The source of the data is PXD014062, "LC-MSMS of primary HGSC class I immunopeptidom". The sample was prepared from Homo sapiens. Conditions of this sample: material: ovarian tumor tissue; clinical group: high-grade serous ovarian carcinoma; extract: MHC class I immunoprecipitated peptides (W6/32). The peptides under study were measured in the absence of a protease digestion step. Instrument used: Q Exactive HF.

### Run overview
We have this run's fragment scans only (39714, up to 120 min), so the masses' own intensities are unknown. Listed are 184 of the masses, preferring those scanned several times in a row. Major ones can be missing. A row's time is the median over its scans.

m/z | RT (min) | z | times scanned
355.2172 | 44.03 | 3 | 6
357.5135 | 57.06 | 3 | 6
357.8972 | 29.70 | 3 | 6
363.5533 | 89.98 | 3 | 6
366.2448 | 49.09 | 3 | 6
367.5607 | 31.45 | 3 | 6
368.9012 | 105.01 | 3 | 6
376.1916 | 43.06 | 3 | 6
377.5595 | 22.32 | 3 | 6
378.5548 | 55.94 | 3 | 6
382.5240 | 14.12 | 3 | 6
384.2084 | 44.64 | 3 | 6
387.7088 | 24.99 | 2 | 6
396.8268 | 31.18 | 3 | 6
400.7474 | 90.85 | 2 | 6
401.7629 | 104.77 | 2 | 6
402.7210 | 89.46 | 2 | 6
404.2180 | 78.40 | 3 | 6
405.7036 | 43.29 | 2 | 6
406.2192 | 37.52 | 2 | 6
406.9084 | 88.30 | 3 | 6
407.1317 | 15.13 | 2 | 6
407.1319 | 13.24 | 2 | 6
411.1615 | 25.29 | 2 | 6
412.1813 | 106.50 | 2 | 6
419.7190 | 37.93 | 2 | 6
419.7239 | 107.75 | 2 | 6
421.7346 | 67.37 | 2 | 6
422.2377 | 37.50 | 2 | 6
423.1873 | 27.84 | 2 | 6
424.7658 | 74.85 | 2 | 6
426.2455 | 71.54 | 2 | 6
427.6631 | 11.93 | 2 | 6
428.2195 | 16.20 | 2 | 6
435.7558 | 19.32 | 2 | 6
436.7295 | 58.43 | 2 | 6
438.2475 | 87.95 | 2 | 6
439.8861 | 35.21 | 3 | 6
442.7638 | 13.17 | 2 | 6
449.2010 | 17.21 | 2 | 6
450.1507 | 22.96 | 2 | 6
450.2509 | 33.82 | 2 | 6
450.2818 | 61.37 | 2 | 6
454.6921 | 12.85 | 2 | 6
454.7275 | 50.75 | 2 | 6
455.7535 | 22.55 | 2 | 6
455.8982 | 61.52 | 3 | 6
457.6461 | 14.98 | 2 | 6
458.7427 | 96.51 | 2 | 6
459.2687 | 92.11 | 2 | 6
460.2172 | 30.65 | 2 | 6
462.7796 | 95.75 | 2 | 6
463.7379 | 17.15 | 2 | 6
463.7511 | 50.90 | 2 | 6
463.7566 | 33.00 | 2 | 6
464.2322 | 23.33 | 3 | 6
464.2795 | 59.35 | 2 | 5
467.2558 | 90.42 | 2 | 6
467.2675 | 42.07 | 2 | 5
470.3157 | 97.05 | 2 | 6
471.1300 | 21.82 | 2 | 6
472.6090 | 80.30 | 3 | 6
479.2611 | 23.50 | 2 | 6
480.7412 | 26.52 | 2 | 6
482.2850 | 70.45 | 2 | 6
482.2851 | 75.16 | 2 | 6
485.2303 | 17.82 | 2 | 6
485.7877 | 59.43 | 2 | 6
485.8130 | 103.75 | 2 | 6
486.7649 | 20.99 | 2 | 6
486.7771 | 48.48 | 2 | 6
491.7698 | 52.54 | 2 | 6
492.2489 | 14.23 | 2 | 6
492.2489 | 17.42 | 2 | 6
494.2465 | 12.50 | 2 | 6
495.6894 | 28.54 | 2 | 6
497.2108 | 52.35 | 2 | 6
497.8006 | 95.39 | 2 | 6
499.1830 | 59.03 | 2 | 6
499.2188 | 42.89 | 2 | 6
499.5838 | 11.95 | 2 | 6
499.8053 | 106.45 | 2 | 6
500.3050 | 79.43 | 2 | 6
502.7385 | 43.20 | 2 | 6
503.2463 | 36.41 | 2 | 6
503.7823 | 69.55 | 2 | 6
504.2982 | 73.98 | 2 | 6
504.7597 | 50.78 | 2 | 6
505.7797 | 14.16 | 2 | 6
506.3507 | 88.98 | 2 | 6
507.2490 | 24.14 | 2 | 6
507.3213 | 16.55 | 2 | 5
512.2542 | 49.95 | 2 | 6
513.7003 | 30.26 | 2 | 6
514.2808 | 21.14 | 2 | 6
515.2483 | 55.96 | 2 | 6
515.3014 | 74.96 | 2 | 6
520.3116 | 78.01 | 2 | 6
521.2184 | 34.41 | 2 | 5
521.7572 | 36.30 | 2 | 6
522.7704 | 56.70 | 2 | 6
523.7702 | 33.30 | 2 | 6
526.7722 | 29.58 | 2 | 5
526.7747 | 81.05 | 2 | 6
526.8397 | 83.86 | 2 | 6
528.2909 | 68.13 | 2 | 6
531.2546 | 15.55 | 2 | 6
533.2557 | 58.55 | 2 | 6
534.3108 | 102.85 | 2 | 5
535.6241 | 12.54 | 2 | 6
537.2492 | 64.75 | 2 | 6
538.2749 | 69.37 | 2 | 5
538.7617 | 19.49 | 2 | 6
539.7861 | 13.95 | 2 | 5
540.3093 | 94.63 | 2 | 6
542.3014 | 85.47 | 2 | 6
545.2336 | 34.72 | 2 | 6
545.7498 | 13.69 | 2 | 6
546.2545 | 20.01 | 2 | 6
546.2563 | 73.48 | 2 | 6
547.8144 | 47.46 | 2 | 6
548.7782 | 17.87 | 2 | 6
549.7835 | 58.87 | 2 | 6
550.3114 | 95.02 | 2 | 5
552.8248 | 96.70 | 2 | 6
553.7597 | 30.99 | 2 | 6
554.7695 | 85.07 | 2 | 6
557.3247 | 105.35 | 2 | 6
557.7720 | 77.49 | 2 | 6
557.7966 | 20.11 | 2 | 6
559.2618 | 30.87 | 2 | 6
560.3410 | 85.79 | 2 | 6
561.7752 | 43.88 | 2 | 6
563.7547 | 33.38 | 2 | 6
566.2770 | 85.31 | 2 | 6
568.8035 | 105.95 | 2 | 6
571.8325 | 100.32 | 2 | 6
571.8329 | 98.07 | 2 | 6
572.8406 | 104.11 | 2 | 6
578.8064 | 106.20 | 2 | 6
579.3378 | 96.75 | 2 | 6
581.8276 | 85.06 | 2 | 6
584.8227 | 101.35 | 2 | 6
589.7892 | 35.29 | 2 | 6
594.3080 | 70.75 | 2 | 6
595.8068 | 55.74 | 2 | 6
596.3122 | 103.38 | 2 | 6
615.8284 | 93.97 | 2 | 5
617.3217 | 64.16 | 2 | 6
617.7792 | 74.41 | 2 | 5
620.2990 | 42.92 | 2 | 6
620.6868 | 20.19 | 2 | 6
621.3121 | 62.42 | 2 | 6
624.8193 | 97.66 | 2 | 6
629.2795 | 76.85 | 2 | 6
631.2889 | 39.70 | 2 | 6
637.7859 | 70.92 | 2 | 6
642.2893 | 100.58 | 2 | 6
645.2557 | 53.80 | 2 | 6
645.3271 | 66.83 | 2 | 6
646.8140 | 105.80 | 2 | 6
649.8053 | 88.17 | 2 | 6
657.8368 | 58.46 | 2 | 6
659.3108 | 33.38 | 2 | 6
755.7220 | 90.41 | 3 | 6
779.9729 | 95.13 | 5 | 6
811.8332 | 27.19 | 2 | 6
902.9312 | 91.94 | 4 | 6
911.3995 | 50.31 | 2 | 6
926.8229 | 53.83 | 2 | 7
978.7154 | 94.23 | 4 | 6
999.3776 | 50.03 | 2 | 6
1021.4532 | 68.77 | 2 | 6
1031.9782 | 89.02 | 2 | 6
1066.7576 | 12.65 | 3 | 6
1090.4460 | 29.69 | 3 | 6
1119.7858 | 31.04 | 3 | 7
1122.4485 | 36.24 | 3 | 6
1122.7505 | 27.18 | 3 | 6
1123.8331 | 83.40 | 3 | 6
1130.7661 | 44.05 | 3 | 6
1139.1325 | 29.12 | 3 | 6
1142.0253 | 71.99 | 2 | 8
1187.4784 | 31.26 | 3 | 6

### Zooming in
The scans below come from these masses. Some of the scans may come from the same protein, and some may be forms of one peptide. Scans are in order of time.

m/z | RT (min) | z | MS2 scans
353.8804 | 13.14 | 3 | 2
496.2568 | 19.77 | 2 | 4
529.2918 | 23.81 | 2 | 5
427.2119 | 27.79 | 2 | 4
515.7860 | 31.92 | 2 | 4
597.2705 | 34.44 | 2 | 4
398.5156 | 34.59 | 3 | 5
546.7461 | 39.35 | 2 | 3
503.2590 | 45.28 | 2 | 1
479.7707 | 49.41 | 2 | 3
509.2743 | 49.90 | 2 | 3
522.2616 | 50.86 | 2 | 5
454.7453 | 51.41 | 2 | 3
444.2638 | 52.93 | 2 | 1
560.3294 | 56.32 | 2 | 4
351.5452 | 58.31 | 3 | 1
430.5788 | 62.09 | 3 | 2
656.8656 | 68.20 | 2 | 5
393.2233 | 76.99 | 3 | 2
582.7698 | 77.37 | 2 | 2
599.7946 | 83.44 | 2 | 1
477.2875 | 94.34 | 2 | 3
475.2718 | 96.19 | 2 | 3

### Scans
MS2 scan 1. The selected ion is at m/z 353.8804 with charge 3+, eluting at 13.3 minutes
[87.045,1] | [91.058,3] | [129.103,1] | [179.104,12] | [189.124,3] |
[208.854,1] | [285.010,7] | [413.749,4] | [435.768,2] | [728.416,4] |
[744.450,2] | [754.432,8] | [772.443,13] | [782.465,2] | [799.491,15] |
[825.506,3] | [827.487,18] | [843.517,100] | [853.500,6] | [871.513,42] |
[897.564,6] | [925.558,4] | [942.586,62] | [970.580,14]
Ranking:
* REKRTTVVA (highly likely, 90%)
Source protein: Eukaryotic translation initiation factor 3 subunit E (EIF3E, P60228)
Annotation:
| m/z | ion |
|---|---|
| 843.517 | a7 |
| 942.586 | a8 |
| 871.513 | b7 |
| 970.580 | b8 |
| 772.443 | b6 |
| 754.432 | b6-H2O |
| 853.500 | b7-H2O |
| 189.124 | y2 |
| 744.450 | a6 |

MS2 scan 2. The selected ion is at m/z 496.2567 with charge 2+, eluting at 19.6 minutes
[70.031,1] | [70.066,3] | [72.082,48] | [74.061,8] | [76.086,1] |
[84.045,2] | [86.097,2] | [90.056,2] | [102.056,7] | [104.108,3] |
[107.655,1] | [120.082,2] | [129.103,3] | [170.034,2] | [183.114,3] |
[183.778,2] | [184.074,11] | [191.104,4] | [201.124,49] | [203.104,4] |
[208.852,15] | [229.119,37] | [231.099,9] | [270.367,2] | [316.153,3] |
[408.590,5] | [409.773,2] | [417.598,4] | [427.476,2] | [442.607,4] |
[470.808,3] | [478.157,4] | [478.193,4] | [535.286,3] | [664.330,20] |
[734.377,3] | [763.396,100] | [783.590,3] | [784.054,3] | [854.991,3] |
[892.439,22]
Ranking:
* VEVERTSTA (almost certain, 99%)
Source protein: C-Maf-inducing protein (CMIP, Q8IY22)
Annotation:
| m/z | ion |
|---|---|
| 763.396 | y7 |
| 201.124 | a2 |
| 72.082 | imm V |
| 229.119 | b2 |
| 892.439 | y8 |
| 664.330 | y6 |
| 74.061 | imm T |
| 102.056 | imm E |
| 191.104 | y2 |
| 535.286 | y5 |
| 90.056 | y1 |
| 84.045 | imm E-H2O |

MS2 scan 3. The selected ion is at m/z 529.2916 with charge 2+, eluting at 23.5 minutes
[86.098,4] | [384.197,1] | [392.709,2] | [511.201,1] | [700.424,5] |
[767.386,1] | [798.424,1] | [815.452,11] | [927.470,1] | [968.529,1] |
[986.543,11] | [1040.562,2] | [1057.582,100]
Ranking:
* IEDRNRIAA (almost certain, 99%)
Source protein: Interferon-induced helicase C domain-containing protein 1 (IFIH1, Q9BYX4)
Annotation:
| m/z | ion |
|---|---|
| 1057.582 | prec |
| 815.452 | y7 |
| 700.424 | y6 |
| 86.098 | imm L/I |
| 392.709 | b6++ |
| 927.470 | y8-NH3 |
| 968.529 | b8 |
| 384.197 | b6-NH3++ |
| 767.386 | b6-NH3 |
| 798.424 | y7-NH3 |

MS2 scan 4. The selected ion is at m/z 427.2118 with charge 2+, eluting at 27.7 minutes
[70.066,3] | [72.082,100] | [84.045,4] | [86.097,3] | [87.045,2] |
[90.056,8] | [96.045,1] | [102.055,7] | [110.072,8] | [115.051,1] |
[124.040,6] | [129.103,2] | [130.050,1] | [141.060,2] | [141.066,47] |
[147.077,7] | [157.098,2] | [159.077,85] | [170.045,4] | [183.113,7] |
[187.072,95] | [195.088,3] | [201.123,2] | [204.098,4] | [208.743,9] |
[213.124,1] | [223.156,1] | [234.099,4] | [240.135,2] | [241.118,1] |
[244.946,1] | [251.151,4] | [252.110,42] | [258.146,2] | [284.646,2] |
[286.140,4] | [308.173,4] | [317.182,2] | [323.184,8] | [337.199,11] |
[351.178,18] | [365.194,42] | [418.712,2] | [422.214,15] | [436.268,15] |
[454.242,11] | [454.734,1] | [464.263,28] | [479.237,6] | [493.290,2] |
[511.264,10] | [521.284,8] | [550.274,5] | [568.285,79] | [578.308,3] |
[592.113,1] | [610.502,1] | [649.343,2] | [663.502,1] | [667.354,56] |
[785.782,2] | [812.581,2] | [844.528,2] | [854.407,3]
Ranking:
* GEVGGHLGGA (almost certain, 99%)
Source protein: Zinc finger and BTB domain-containing protein 7C (ZBTB7C, A1YPR0)
Annotation:
| m/z | ion |
|---|---|
| 72.082 | imm V |
| 187.072 | b2 |
| 159.077 | a2 |
| 568.285 | y7 |
| 667.354 | y8 |
| 365.194 | internal GGHL |
| 252.110 | internal GGH |
| 351.178 | internal VGGH |
| 454.242 | y5 |
| 511.264 | y6 |
| 90.056 | y1 |
| 110.072 | imm H |
| 147.077 | y2 |
| 102.055 | imm E |
| 308.173 | internal GHL |
| 84.045 | imm E-H2O |
| 286.140 | b3 |
| 251.151 | internal HL |
| 204.098 | y3 |
| 195.088 | internal GH |
| 86.097 | imm L/I |
| 317.182 | y4 |
| 258.146 | a3 |
| 157.098 | internal VG |
| 284.646 | y7++ |
| 129.103 | internal VG-CO |
| 115.051 | internal GG |
| 223.156 | internal HL-CO |

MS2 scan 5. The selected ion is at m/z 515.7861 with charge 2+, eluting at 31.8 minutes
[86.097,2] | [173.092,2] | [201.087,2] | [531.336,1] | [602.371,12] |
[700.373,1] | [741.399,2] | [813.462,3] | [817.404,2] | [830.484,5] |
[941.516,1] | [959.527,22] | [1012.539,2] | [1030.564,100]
Ranking:
* AEIDRRISA (almost certain, 99%)
Source protein: MAP3K12-binding inhibitory protein 1 (MBIP, Q9NS73)
Annotation:
| m/z | ion |
|---|---|
| 1030.564 | prec |
| 959.527 | y8 |
| 602.371 | y5 |
| 830.484 | y7 |
| 813.462 | y7-NH3 |
| 201.087 | b2 |
| 86.097 | imm L/I |
| 741.399 | b6 |
| 173.092 | a2 |
| 700.373 | y6-NH3 |
| 941.516 | b8 |

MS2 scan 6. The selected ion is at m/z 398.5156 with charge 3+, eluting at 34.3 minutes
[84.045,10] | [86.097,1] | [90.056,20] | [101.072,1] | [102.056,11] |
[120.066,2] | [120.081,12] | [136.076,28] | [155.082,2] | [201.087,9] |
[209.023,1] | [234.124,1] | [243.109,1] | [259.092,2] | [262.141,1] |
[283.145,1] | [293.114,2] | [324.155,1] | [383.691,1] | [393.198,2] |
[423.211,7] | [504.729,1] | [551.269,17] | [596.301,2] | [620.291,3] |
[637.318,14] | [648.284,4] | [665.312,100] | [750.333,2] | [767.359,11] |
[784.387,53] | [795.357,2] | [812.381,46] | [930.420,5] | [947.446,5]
Ranking:
* REHQNFYEA (almost certain, 99%)
Source protein: Rho GTPase-activating protein 42 (ARHGAP42, A6NI28)
Annotation:
| m/z | ion |
|---|---|
| 665.312 | b5 |
| 784.387 | a6 |
| 812.381 | b6 |
| 136.076 | imm Y |
| 90.056 | y1 |
| 551.269 | b4 |
| 637.318 | a5 |
| 120.081 | imm F |
| 102.056 | imm E |
| 84.045 | imm E-H2O |
| 201.087 | y2-H2O |
| 423.211 | b3 |
| 648.284 | b5-NH3 |
| 293.114 | internal YE |
| 795.357 | b6-NH3 |
| 101.072 | imm Q |
| 243.109 | internal QN |
| 324.155 | b5-H2O++ |

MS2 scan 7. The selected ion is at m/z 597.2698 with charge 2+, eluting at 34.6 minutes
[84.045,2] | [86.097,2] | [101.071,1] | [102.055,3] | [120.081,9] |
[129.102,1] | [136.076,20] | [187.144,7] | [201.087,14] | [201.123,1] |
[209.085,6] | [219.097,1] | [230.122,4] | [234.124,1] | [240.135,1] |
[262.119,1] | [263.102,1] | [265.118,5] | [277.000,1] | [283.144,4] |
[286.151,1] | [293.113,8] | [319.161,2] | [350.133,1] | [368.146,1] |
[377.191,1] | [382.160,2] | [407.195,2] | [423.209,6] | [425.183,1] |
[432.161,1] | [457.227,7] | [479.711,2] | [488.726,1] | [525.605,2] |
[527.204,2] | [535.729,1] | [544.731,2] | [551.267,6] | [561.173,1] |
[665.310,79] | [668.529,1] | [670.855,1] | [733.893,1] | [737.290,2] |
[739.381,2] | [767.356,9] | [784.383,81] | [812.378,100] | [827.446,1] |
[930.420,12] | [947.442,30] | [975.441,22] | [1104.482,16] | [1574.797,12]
The same neutral mass as scan 6, at another charge and at about the same time. Shared peaks include scan 6's b3, b4, b5 and b6.
Ranking:
* REHQNFYEA (almost certain, 99%)
Source protein: Rho GTPase-activating protein 42 (ARHGAP42, A6NI28)
Annotation:
| m/z | ion |
|---|---|
| 812.378 | b6 |
| 784.383 | a6 |
| 665.310 | b5 |
| 947.442 | a7 |
| 975.441 | b7 |
| 136.076 | imm Y |
| 1104.482 | b8 |
| 201.087 | y2-H2O |
| 120.081 | imm F |
| 293.113 | internal YE |
| 423.209 | b3 |
| 551.267 | b4 |
| 265.118 | internal YE-CO |
| 102.055 | imm E |
| 382.160 | y3 |
| 479.711 | b7-NH3++ |
| 84.045 | imm E-H2O |
| 286.151 | b2 |
| 234.124 | internal NF-CO |
| 219.097 | y2 |
| 262.119 | internal NF |
| 425.183 | internal NFY |
| 101.071 | imm Q |

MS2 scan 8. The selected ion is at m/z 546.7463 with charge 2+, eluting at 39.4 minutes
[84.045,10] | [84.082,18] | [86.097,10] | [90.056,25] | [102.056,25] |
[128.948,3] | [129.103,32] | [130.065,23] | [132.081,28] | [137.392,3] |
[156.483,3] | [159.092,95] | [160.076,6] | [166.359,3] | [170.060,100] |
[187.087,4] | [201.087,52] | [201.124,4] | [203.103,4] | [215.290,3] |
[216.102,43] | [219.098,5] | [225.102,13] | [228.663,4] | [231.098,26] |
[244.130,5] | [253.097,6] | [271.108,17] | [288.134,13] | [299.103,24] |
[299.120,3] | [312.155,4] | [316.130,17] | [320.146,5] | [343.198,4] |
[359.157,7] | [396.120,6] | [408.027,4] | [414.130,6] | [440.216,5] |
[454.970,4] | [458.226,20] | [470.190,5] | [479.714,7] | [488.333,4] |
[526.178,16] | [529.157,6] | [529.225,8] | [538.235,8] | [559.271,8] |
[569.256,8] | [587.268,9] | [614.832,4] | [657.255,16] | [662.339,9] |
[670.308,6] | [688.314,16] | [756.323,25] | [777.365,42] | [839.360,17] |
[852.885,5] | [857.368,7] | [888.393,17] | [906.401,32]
Ranking:
* WEDDKVTEA (almost certain, 99%)
Source protein: UBX domain-containing protein 4 (UBXN4, Q92575)
Annotation:
| m/z | ion |
|---|---|
| 159.092 | imm W |
| 201.087 | y2-H2O |
| 777.365 | y7 |
| 906.401 | y8 |
| 90.056 | y1 |
| 756.323 | b6-NH3 |
| 102.056 | imm E |
| 458.226 | internal DDKV |
| 84.082 | imm K-NH3 |
| 888.393 | y8-H2O |
| 316.130 | b2 |
| 657.255 | b5-NH3 |
| 288.134 | a2 |
| 84.045 | imm E-H2O |
| 662.339 | y6 |
| 538.235 | prec-NH3++ |
| 359.157 | internal DDK |
| 857.368 | b7-NH3 |
| 320.146 | y3 |
| 219.098 | y2 |
| 343.198 | internal DKV |

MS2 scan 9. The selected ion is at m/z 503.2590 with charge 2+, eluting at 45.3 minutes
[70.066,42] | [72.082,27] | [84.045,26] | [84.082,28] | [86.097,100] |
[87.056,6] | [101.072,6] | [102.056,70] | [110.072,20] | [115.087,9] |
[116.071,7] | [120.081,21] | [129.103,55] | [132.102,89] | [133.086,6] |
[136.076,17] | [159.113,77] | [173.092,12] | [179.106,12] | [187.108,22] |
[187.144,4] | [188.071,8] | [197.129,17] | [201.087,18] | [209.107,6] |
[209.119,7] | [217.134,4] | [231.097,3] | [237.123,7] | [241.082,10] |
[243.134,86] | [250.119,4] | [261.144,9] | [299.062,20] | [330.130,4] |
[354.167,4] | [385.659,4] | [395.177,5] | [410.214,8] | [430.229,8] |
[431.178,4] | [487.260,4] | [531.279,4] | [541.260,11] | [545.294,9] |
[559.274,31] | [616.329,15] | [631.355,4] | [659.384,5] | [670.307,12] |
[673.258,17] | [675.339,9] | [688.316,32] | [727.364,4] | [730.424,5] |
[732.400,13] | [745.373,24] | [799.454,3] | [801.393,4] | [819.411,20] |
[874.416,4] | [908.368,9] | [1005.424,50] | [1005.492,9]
Ranking:
* SVKTEAEEL (almost certain, 98%)
Source protein: Laminin subunit beta-3 (LAMB3, Q13751)
Annotation:
| m/z | ion |
|---|---|
| 86.097 | imm L/I |
| 132.102 | y1 |
| 243.134 | y2-H2O |
| 159.113 | a2 |
| 102.056 | imm E |
| 84.082 | imm K-NH3 |
| 72.082 | imm V |
| 84.045 | imm E-H2O |
| 745.373 | b7 |
| 187.108 | b2 |
| 819.411 | y7 |
| 201.087 | internal EA |
| 616.329 | b6 |
| 173.092 | internal EA-CO |
| 545.294 | b5 |
| 261.144 | y2 |
| 430.229 | internal KTEA |
| 410.214 | y7++ |
| 431.178 | internal TEAE |
| 727.364 | b7-H2O |
| 330.130 | internal EAE |
| 874.416 | b8 |
| 801.393 | y7-H2O |
| 231.097 | internal TE |

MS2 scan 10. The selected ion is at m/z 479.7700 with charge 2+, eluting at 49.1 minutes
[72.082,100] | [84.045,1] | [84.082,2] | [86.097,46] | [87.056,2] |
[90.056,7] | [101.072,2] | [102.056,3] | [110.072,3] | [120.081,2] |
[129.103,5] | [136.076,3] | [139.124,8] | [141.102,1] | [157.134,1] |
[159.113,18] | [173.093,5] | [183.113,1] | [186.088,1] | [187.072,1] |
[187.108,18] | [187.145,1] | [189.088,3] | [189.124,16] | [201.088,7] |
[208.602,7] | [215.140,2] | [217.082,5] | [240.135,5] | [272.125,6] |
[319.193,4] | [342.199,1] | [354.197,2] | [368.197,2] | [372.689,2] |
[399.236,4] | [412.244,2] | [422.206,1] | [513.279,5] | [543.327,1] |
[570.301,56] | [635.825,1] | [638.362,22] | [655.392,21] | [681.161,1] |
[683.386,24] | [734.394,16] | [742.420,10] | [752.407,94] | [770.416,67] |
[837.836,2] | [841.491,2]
Ranking:
* REINGISVA (about even, 55%)
* KAGQQGLSVA (about even, 45%)
Source protein: Peripheral plasma membrane protein CASK (CASK, O14936), if the peptide is right
Annotation (first sequence):
| m/z | ion |
|---|---|
| 72.082 | imm V |
| 752.407 | b7-H2O |
| 770.416 | b7 |
| 570.301 | b5 |
| 86.097 | imm L/I |
| 683.386 | b6 |
| 655.392 | a6 |
| 159.113 | internal SV-CO |
| 187.108 | internal SV |
| 189.124 | y2 |
| 742.420 | a7 |
| 90.056 | y1 |
| 513.279 | b4 |
| 399.236 | b3 |
| 102.056 | imm E |
| 87.056 | imm N |
| 84.045 | imm E-H2O |
| 342.199 | b6++ |

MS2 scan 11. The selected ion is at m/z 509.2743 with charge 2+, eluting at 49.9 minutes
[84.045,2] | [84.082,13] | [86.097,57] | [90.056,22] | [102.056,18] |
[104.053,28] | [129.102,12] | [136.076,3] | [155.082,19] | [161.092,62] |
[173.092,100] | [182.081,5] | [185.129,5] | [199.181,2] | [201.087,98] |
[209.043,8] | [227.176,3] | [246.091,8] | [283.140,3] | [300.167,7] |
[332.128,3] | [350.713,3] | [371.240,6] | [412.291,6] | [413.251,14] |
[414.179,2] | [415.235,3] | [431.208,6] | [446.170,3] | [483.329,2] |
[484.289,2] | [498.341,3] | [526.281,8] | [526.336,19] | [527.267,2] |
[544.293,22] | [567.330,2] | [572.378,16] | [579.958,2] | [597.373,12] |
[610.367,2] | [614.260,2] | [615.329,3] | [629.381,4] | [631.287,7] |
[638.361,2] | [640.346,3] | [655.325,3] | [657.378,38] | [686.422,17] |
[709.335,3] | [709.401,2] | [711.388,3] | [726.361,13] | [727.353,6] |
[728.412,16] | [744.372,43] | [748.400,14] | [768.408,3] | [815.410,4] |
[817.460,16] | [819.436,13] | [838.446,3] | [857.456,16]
Ranking:
* AEMNGKLIAA (almost certain, 99%)
Source protein: Influenza virus NS1A-binding protein (IVNS1ABP, Q9Y6Y0)
Annotation:
| m/z | ion |
|---|---|
| 173.092 | a2 |
| 201.087 | b2 |
| 161.092 | y2 |
| 86.097 | imm L/I |
| 744.372 | b7 |
| 104.053 | imm M |
| 90.056 | y1 |
| 102.056 | imm E |
| 686.422 | y7 |
| 572.378 | y6 |
| 857.456 | b8 |
| 817.460 | y8 |
| 413.251 | internal NGKL |
| 84.082 | imm K-NH3 |
| 726.361 | b7-H2O |
| 246.091 | internal MN |
| 631.287 | b6 |
| 300.167 | internal NGK |
| 431.208 | internal MNGK |
| 412.291 | internal GKLI |
| 185.129 | internal IA |
| 446.170 | b4 |
| 332.128 | b3 |
| 227.176 | internal LI |
| 614.260 | b6-NH3 |
| 84.045 | imm E-H2O |
| 199.181 | internal LI-CO |

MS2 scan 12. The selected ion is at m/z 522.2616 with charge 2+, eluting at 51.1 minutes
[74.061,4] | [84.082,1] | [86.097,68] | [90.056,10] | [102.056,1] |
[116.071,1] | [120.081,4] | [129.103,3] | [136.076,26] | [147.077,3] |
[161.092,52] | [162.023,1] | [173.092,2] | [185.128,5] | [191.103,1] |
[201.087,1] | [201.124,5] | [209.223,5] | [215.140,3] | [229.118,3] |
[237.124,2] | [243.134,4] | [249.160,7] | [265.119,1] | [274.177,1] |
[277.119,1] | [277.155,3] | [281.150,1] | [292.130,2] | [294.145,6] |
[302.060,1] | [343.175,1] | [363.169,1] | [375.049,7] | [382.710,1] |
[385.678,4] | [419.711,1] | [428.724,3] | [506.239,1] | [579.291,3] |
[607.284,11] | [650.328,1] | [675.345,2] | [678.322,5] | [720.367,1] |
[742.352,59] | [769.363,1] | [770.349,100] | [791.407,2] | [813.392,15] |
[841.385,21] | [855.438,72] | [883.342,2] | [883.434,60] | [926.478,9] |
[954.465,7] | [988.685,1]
Ranking:
* GERTYYIAA (almost certain, 99%)
Source protein: Ceruloplasmin (CP, P00450)
Annotation:
| m/z | ion |
|---|---|
| 770.349 | b6 |
| 855.438 | a7 |
| 86.097 | imm L/I |
| 883.434 | b7 |
| 742.352 | a6 |
| 161.092 | y2 |
| 136.076 | imm Y |
| 607.284 | b5 |
| 90.056 | y1 |
| 926.478 | a8 |
| 954.465 | b8 |
| 249.160 | internal YI-CO |
| 185.128 | internal IA |
| 74.061 | imm T |
| 385.678 | b6++ |
| 579.291 | a5 |
| 277.155 | internal YI |
| 237.124 | internal TY-CO |
| 265.119 | internal TY |
| 102.056 | imm E |
| 343.175 | b3 |
| 274.177 | y3 |

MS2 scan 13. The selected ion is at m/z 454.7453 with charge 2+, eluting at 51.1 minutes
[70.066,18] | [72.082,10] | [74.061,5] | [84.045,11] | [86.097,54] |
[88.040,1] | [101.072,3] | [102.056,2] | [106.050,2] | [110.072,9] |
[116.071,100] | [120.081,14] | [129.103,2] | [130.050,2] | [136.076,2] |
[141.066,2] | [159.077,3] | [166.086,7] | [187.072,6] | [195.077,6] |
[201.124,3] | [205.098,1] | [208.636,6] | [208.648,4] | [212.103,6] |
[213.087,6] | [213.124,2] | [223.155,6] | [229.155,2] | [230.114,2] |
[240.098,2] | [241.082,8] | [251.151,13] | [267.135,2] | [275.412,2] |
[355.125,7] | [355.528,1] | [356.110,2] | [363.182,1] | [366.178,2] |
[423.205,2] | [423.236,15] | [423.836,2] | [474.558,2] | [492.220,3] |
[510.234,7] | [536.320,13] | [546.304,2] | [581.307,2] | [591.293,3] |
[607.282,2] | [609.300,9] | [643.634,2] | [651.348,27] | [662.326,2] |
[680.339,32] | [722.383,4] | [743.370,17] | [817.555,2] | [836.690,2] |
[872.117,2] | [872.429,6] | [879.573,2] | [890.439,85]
Ranking:
* VEHGSVALP (almost certain, 99%)
Source protein: Talin-1 (TLN1, Q9Y490)
Annotation:
| m/z | ion |
|---|---|
| 116.071 | y1 |
| 86.097 | imm L/I |
| 680.339 | b7 |
| 70.066 | imm P |
| 84.045 | imm E-H2O |
| 72.082 | imm V |
| 609.300 | b6 |
| 110.072 | imm H |
| 510.234 | b5 |
| 212.103 | b4++ |
| 492.220 | b5-H2O |
| 201.124 | a2 |
| 591.293 | b6-H2O |
| 229.155 | y2 |
| 662.326 | b7-H2O |
| 366.178 | b3 |
| 581.307 | a6 |
| 423.205 | b4 |
| 102.056 | imm E |

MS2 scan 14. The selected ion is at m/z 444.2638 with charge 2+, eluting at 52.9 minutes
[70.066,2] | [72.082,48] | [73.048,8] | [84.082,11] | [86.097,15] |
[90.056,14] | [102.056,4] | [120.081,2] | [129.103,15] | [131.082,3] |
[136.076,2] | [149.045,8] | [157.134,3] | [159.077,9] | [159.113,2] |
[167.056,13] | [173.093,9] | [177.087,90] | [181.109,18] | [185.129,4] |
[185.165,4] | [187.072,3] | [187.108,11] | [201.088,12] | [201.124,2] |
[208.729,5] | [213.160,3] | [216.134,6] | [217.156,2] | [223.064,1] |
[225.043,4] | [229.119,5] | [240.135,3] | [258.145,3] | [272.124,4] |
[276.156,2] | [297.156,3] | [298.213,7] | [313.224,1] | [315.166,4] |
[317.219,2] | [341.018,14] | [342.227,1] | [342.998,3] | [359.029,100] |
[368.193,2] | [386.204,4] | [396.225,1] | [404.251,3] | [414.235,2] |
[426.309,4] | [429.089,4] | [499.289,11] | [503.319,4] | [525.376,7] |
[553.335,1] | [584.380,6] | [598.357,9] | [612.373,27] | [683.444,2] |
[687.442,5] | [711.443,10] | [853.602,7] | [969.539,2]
Ranking:
* GEKALLVSA (almost certain, 98%)
Source protein: Ubiquitin carboxyl-terminal hydrolase 48 (USP48, Q86UV5)
Annotation:
| m/z | ion |
|---|---|
| 177.087 | y2 |
| 72.082 | imm V |
| 612.373 | b6 |
| 86.097 | imm L/I |
| 90.056 | y1 |
| 84.082 | imm K-NH3 |
| 499.289 | b5 |
| 187.108 | internal VS |
| 711.443 | b7 |
| 159.077 | a2 |
| 298.213 | internal ALL |
| 584.380 | a6 |
| 102.056 | imm E |
| 386.204 | b4 |
| 315.166 | b3 |
| 426.309 | internal KALL |
| 185.165 | internal LV-CO |
| 185.129 | internal AL |
| 258.145 | y3-H2O |
| 157.134 | internal AL-CO |
| 213.160 | internal LV |
| 187.072 | b2 |
| 297.156 | b3-H2O |
| 276.156 | y3 |
| 368.193 | b4-H2O |
| 159.113 | internal VS-CO |
| 683.444 | y7-H2O |
| 342.227 | y7-H2O++ |
| 313.224 | internal KAL |

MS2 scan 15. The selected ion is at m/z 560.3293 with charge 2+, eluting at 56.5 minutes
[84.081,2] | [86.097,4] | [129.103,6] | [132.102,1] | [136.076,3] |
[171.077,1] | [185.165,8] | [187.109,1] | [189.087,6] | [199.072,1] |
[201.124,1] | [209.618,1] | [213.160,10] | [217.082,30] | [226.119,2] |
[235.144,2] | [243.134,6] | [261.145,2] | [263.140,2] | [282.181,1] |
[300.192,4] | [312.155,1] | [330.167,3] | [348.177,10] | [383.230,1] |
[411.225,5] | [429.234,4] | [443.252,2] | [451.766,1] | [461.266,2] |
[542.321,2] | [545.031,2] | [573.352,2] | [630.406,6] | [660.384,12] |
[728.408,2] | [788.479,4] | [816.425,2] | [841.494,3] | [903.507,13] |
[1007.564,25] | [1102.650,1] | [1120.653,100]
Ranking: no reliable match

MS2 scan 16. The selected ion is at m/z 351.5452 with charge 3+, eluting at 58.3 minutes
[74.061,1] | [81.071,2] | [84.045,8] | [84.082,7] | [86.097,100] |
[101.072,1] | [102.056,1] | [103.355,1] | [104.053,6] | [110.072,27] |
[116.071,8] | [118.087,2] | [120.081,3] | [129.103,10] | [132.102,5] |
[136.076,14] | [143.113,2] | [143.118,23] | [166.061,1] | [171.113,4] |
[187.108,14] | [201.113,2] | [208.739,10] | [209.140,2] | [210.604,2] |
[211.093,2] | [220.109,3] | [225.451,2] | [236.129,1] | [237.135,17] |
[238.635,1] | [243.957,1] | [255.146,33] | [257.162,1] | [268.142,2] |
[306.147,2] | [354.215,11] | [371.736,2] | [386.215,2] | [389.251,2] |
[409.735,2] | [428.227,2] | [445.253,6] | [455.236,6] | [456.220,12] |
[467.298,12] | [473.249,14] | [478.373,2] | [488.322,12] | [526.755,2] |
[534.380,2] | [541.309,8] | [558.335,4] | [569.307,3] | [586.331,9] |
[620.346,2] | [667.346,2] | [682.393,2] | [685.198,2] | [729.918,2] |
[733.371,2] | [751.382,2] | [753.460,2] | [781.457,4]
Ranking:
* QRTSLIVHV (almost certain, 98%)
Source protein: Zinc finger protein OZF (ZNF146, Q15072)
Annotation:
| m/z | ion |
|---|---|
| 86.097 | imm L/I |
| 255.146 | y2 |
| 110.072 | imm H |
| 237.135 | y2-H2O |
| 473.249 | b4 |
| 456.220 | b4-NH3 |
| 467.298 | y4 |
| 354.215 | y3 |
| 586.331 | b5 |
| 84.045 | imm Q-NH3 |
| 445.253 | a4 |
| 455.236 | b4-H2O |
| 781.457 | b7-NH3 |
| 558.335 | a5 |
| 569.307 | b5-NH3 |
| 682.393 | b6-NH3 |
| 118.087 | y1 |
| 386.215 | b3 |
| 268.142 | b2-NH3 |
| 101.072 | a1 |
| 74.061 | imm T |

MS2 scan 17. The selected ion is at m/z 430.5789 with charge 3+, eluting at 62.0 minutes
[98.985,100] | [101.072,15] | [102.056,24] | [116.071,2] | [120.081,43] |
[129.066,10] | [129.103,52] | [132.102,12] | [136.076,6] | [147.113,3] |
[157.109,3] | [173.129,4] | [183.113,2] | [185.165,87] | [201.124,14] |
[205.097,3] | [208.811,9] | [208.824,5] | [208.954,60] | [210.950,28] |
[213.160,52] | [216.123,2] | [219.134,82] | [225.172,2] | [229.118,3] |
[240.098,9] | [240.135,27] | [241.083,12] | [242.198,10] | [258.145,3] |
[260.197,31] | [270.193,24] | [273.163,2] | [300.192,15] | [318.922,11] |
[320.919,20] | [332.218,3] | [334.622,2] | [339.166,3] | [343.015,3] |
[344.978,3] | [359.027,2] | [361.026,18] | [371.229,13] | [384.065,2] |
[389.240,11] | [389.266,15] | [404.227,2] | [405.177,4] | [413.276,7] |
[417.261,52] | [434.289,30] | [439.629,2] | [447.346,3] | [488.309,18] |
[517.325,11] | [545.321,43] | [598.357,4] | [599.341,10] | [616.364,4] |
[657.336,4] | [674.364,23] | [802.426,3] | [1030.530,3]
Ranking:
* RIFQEQVEKL (almost certain, 99%)
Source protein: COUP transcription factor 2 (NR2F2, P24468) (or a close relative)
Annotation:
| m/z | ion |
|---|---|
| 417.261 | b3 |
| 120.081 | imm F |
| 545.321 | b4 |
| 260.197 | y2 |
| 102.056 | imm E |
| 270.193 | b2 |
| 674.364 | b5 |
| 488.309 | y4 |
| 101.072 | imm Q |
| 389.266 | a3 |
| 371.229 | y3-H2O |
| 132.102 | y1 |
| 389.240 | y3 |
| 517.325 | a4 |
| 242.198 | a2 |
| 599.341 | y5-NH3 |
| 598.357 | y5-H2O |
| 616.364 | y5 |
| 657.336 | b5-NH3 |
| 405.177 | internal FQE |
| 802.426 | b6 |
| 1030.530 | b8 |
| 273.163 | b4++ |

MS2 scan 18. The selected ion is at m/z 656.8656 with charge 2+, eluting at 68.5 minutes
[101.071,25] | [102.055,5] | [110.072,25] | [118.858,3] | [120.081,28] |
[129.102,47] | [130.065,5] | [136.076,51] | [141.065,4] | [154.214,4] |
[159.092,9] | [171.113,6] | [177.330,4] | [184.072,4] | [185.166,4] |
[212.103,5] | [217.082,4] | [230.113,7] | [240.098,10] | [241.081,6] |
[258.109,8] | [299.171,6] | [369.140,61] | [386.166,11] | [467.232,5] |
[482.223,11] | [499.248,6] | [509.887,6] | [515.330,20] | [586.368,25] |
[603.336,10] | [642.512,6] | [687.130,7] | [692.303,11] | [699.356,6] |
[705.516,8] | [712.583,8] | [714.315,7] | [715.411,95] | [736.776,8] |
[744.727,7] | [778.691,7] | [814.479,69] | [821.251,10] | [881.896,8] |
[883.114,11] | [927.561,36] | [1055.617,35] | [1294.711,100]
Ranking:
* QEQLVEAGRLVA (almost certain, 99%)
Source protein: Talin-1 (TLN1, Q9Y490)
Annotation:
| m/z | ion |
|---|---|
| 715.411 | y7 |
| 814.479 | y8 |
| 369.140 | b3-NH3 |
| 927.561 | y9 |
| 1055.617 | y10 |
| 101.071 | a1 |
| 586.368 | y6 |
| 515.330 | y5 |
| 386.166 | b3 |
| 482.223 | b4-NH3 |
| 240.098 | b2-H2O |
| 603.336 | b11-H2O++ |
| 258.109 | b2 |
| 230.113 | a2 |
| 241.081 | b2-NH3 |
| 171.113 | y2-H2O |
| 499.248 | b4 |
| 102.055 | imm E |

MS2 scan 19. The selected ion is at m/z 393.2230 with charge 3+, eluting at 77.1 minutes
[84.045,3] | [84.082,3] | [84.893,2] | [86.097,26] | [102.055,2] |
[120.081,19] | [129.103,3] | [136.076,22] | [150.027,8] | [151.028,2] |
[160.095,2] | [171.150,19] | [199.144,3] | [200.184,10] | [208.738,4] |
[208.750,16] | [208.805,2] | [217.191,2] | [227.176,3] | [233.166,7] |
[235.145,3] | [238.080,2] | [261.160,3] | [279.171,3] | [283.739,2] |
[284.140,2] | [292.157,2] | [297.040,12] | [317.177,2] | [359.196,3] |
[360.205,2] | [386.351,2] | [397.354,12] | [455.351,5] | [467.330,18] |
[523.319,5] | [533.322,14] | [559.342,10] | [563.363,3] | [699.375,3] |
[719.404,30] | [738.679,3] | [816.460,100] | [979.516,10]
Ranking:
* VVYPWMRKV (almost certain, 99%)
Source protein: Homeobox protein Hox-B4 (HOXB4, P17483)
Annotation:
| m/z | ion |
|---|---|
| 816.460 | y6 |
| 719.404 | y5 |
| 136.076 | imm Y |
| 171.150 | a2 |
| 533.322 | y4 |
| 979.516 | y7 |
| 84.082 | imm K-NH3 |
| 199.144 | b2 |
| 699.375 | internal PWMRK |
| 284.140 | internal PW |
| 360.205 | y5++ |

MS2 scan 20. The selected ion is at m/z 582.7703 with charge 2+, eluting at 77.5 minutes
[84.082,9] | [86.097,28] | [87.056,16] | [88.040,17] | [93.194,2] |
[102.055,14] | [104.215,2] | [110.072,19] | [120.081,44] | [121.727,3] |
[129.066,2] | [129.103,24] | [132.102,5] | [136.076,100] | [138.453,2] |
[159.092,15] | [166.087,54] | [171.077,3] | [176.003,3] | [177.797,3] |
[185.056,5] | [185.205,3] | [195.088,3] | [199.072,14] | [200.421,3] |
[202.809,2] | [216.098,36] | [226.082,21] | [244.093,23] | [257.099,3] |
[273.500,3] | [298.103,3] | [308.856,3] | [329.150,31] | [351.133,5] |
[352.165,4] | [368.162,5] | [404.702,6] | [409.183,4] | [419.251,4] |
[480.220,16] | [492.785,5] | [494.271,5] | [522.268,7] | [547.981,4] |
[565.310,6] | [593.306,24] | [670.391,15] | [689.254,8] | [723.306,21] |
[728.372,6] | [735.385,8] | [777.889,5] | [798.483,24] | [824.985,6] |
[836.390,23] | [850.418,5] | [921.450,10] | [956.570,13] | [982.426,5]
Ranking:
* NEADVHGIYF (almost certain, 99%)
Source protein: Ceruloplasmin (CP, P00450)
Annotation:
| m/z | ion |
|---|---|
| 136.076 | imm Y |
| 166.087 | y1 |
| 120.081 | imm F |
| 216.098 | a2 |
| 329.150 | y2 |
| 86.097 | imm L/I |
| 244.093 | b2 |
| 836.390 | b8 |
| 226.082 | b2-H2O |
| 723.306 | b7 |
| 110.072 | imm H |
| 88.040 | imm D |
| 87.056 | a1 |
| 102.055 | imm E |
| 921.450 | y8 |
| 735.385 | y6 |
| 850.418 | y7 |
| 982.426 | b9-NH3 |
| 409.183 | internal DVHG |
| 352.165 | internal DVH |
| 195.088 | internal HG |
| 298.103 | b3-NH3 |

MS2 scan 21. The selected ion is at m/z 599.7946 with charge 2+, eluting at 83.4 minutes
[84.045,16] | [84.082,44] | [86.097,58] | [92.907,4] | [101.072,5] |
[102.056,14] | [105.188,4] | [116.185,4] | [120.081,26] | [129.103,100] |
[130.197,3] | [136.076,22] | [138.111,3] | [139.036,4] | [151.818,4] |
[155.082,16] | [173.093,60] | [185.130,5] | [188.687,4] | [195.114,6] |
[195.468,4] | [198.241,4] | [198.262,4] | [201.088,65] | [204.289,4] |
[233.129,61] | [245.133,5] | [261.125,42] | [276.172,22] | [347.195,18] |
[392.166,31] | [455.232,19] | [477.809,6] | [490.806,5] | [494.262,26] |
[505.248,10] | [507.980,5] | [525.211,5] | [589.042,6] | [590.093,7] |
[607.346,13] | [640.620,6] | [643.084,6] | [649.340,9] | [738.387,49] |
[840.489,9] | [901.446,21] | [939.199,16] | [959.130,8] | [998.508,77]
Ranking:
* AEPYMIFKEA (almost certain, 99%)
Source protein: Dedicator of cytokinesis protein 7 (DOCK7, Q96N67)
Annotation:
| m/z | ion |
|---|---|
| 998.508 | y8 |
| 201.088 | b2 |
| 233.129 | internal PY-CO |
| 173.093 | a2 |
| 86.097 | imm L/I |
| 738.387 | y6 |
| 84.082 | imm K-NH3 |
| 261.125 | internal PY |
| 392.166 | internal PYM |
| 494.262 | y4 |
| 120.081 | imm F |
| 136.076 | imm Y |
| 276.172 | internal FK |
| 901.446 | y7 |
| 347.195 | y3 |
| 84.045 | imm E-H2O |
| 102.056 | imm E |
| 607.346 | y5 |
| 505.248 | internal PYMI |
| 245.133 | internal MI |

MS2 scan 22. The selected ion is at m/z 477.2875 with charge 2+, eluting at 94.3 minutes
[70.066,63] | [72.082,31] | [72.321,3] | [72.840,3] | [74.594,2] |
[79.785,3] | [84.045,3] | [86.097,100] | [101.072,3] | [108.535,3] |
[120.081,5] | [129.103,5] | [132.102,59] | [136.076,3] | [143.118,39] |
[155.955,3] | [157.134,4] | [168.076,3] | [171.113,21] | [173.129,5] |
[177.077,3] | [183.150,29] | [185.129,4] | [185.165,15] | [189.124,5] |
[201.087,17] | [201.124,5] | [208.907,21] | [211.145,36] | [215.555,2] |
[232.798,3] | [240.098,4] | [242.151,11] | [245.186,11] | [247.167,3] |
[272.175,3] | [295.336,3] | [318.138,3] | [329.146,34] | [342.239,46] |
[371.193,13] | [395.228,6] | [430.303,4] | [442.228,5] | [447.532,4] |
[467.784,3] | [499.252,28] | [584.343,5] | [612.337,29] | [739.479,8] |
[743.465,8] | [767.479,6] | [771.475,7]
Ranking:
* AVAEQIPLL (almost certain, 99%)
Source protein: Talin-1 (TLN1, Q9Y490)
Annotation:
| m/z | ion |
|---|---|
| 86.097 | imm L/I |
| 70.066 | imm P |
| 132.102 | y1 |
| 342.239 | y3 |
| 143.118 | a2 |
| 211.145 | internal IP |
| 329.146 | internal AEQ |
| 72.082 | imm V |
| 183.150 | internal IP-CO |
| 612.337 | b6 |
| 499.252 | b5 |
| 171.113 | b2 |
| 201.087 | internal AE |
| 371.193 | b4 |
| 242.151 | b3 |
| 245.186 | y2 |
| 584.343 | a6 |
| 442.228 | internal AEQI |
| 101.072 | imm Q |
| 84.045 | imm E-H2O |

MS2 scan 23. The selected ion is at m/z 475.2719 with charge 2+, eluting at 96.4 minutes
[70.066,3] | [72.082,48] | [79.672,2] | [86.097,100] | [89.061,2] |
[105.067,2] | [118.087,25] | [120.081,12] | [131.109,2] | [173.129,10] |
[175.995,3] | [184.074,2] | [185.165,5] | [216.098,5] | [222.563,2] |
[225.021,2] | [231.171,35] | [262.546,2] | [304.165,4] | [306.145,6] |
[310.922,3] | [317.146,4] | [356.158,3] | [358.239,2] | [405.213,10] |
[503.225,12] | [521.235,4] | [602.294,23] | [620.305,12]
Ranking:
* SQTGFVVLV (almost certain, 99%)
Source protein: Chitinase-3-like protein 1 (CHI3L1, P36222)
Annotation:
| m/z | ion |
|---|---|
| 86.097 | imm L/I |
| 72.082 | imm V |
| 231.171 | y2 |
| 118.087 | y1 |
| 602.294 | b6-H2O |
| 620.305 | b6 |
| 120.081 | imm F |
| 503.225 | b5-H2O |
| 405.213 | internal TGFV |
| 306.145 | internal TGF |
| 216.098 | b2 |
| 304.165 | internal GFV |
| 317.146 | b3 |
| 521.235 | b5 |
| 356.158 | b4-H2O |

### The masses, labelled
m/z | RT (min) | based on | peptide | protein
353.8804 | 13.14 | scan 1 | REKRTTVVA | EIF3E
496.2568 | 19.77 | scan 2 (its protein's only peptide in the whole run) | VEVERTSTA | CMIP (rests on one peptide)
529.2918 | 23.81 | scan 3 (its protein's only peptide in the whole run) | IEDRNRIAA | IFIH1 (rests on one peptide)
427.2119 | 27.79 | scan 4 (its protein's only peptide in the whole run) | GEVGGHLGGA | ZBTB7C (rests on one peptide)
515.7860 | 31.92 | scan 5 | AEIDRRISA | MBIP
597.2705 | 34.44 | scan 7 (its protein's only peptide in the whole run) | REHQNFYEA | ARHGAP42 (rests on one peptide)
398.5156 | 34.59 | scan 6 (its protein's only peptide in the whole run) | REHQNFYEA | ARHGAP42 (rests on one peptide)
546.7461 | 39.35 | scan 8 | WEDDKVTEA | UBXN4
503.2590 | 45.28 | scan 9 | SVKTEAEEL | LAMB3
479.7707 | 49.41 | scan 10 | REINGISVA (uncertain) | CASK, if the peptide is right
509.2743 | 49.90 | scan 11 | AEMNGKLIAA | IVNS1ABP
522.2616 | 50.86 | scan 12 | GERTYYIAA | CP
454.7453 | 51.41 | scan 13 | VEHGSVALP | TLN1
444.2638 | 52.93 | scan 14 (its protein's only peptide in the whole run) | GEKALLVSA | USP48 (rests on one peptide)
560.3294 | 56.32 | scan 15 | unknown | -
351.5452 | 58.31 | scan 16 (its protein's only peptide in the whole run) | QRTSLIVHV | ZNF146 (rests on one peptide)
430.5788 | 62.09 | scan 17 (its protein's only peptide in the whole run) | RIFQEQVEKL | NR2F2 (or a close relative) (rests on one peptide)
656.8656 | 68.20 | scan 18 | QEQLVEAGRLVA | TLN1
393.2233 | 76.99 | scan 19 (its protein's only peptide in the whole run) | VVYPWMRKV | HOXB4 (rests on one peptide)
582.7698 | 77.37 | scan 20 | NEADVHGIYF | CP
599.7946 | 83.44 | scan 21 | AEPYMIFKEA | DOCK7
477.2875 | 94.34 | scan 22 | AVAEQIPLL | TLN1
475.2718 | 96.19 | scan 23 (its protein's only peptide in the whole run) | SQTGFVVLV | CHI3L1 (rests on one peptide)

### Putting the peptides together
- Scans 12 and 20: 2 peptides of Ceruloplasmin (CP, P00450). These scans cover residues 651-660 and 730-738 of its 1065 residues.
- Scans 13, 18 and 22: 3 peptides of Talin-1 (TLN1, Q9Y490). These scans cover residues 442-450, 733-744 and 958-966 of its 2541 residues.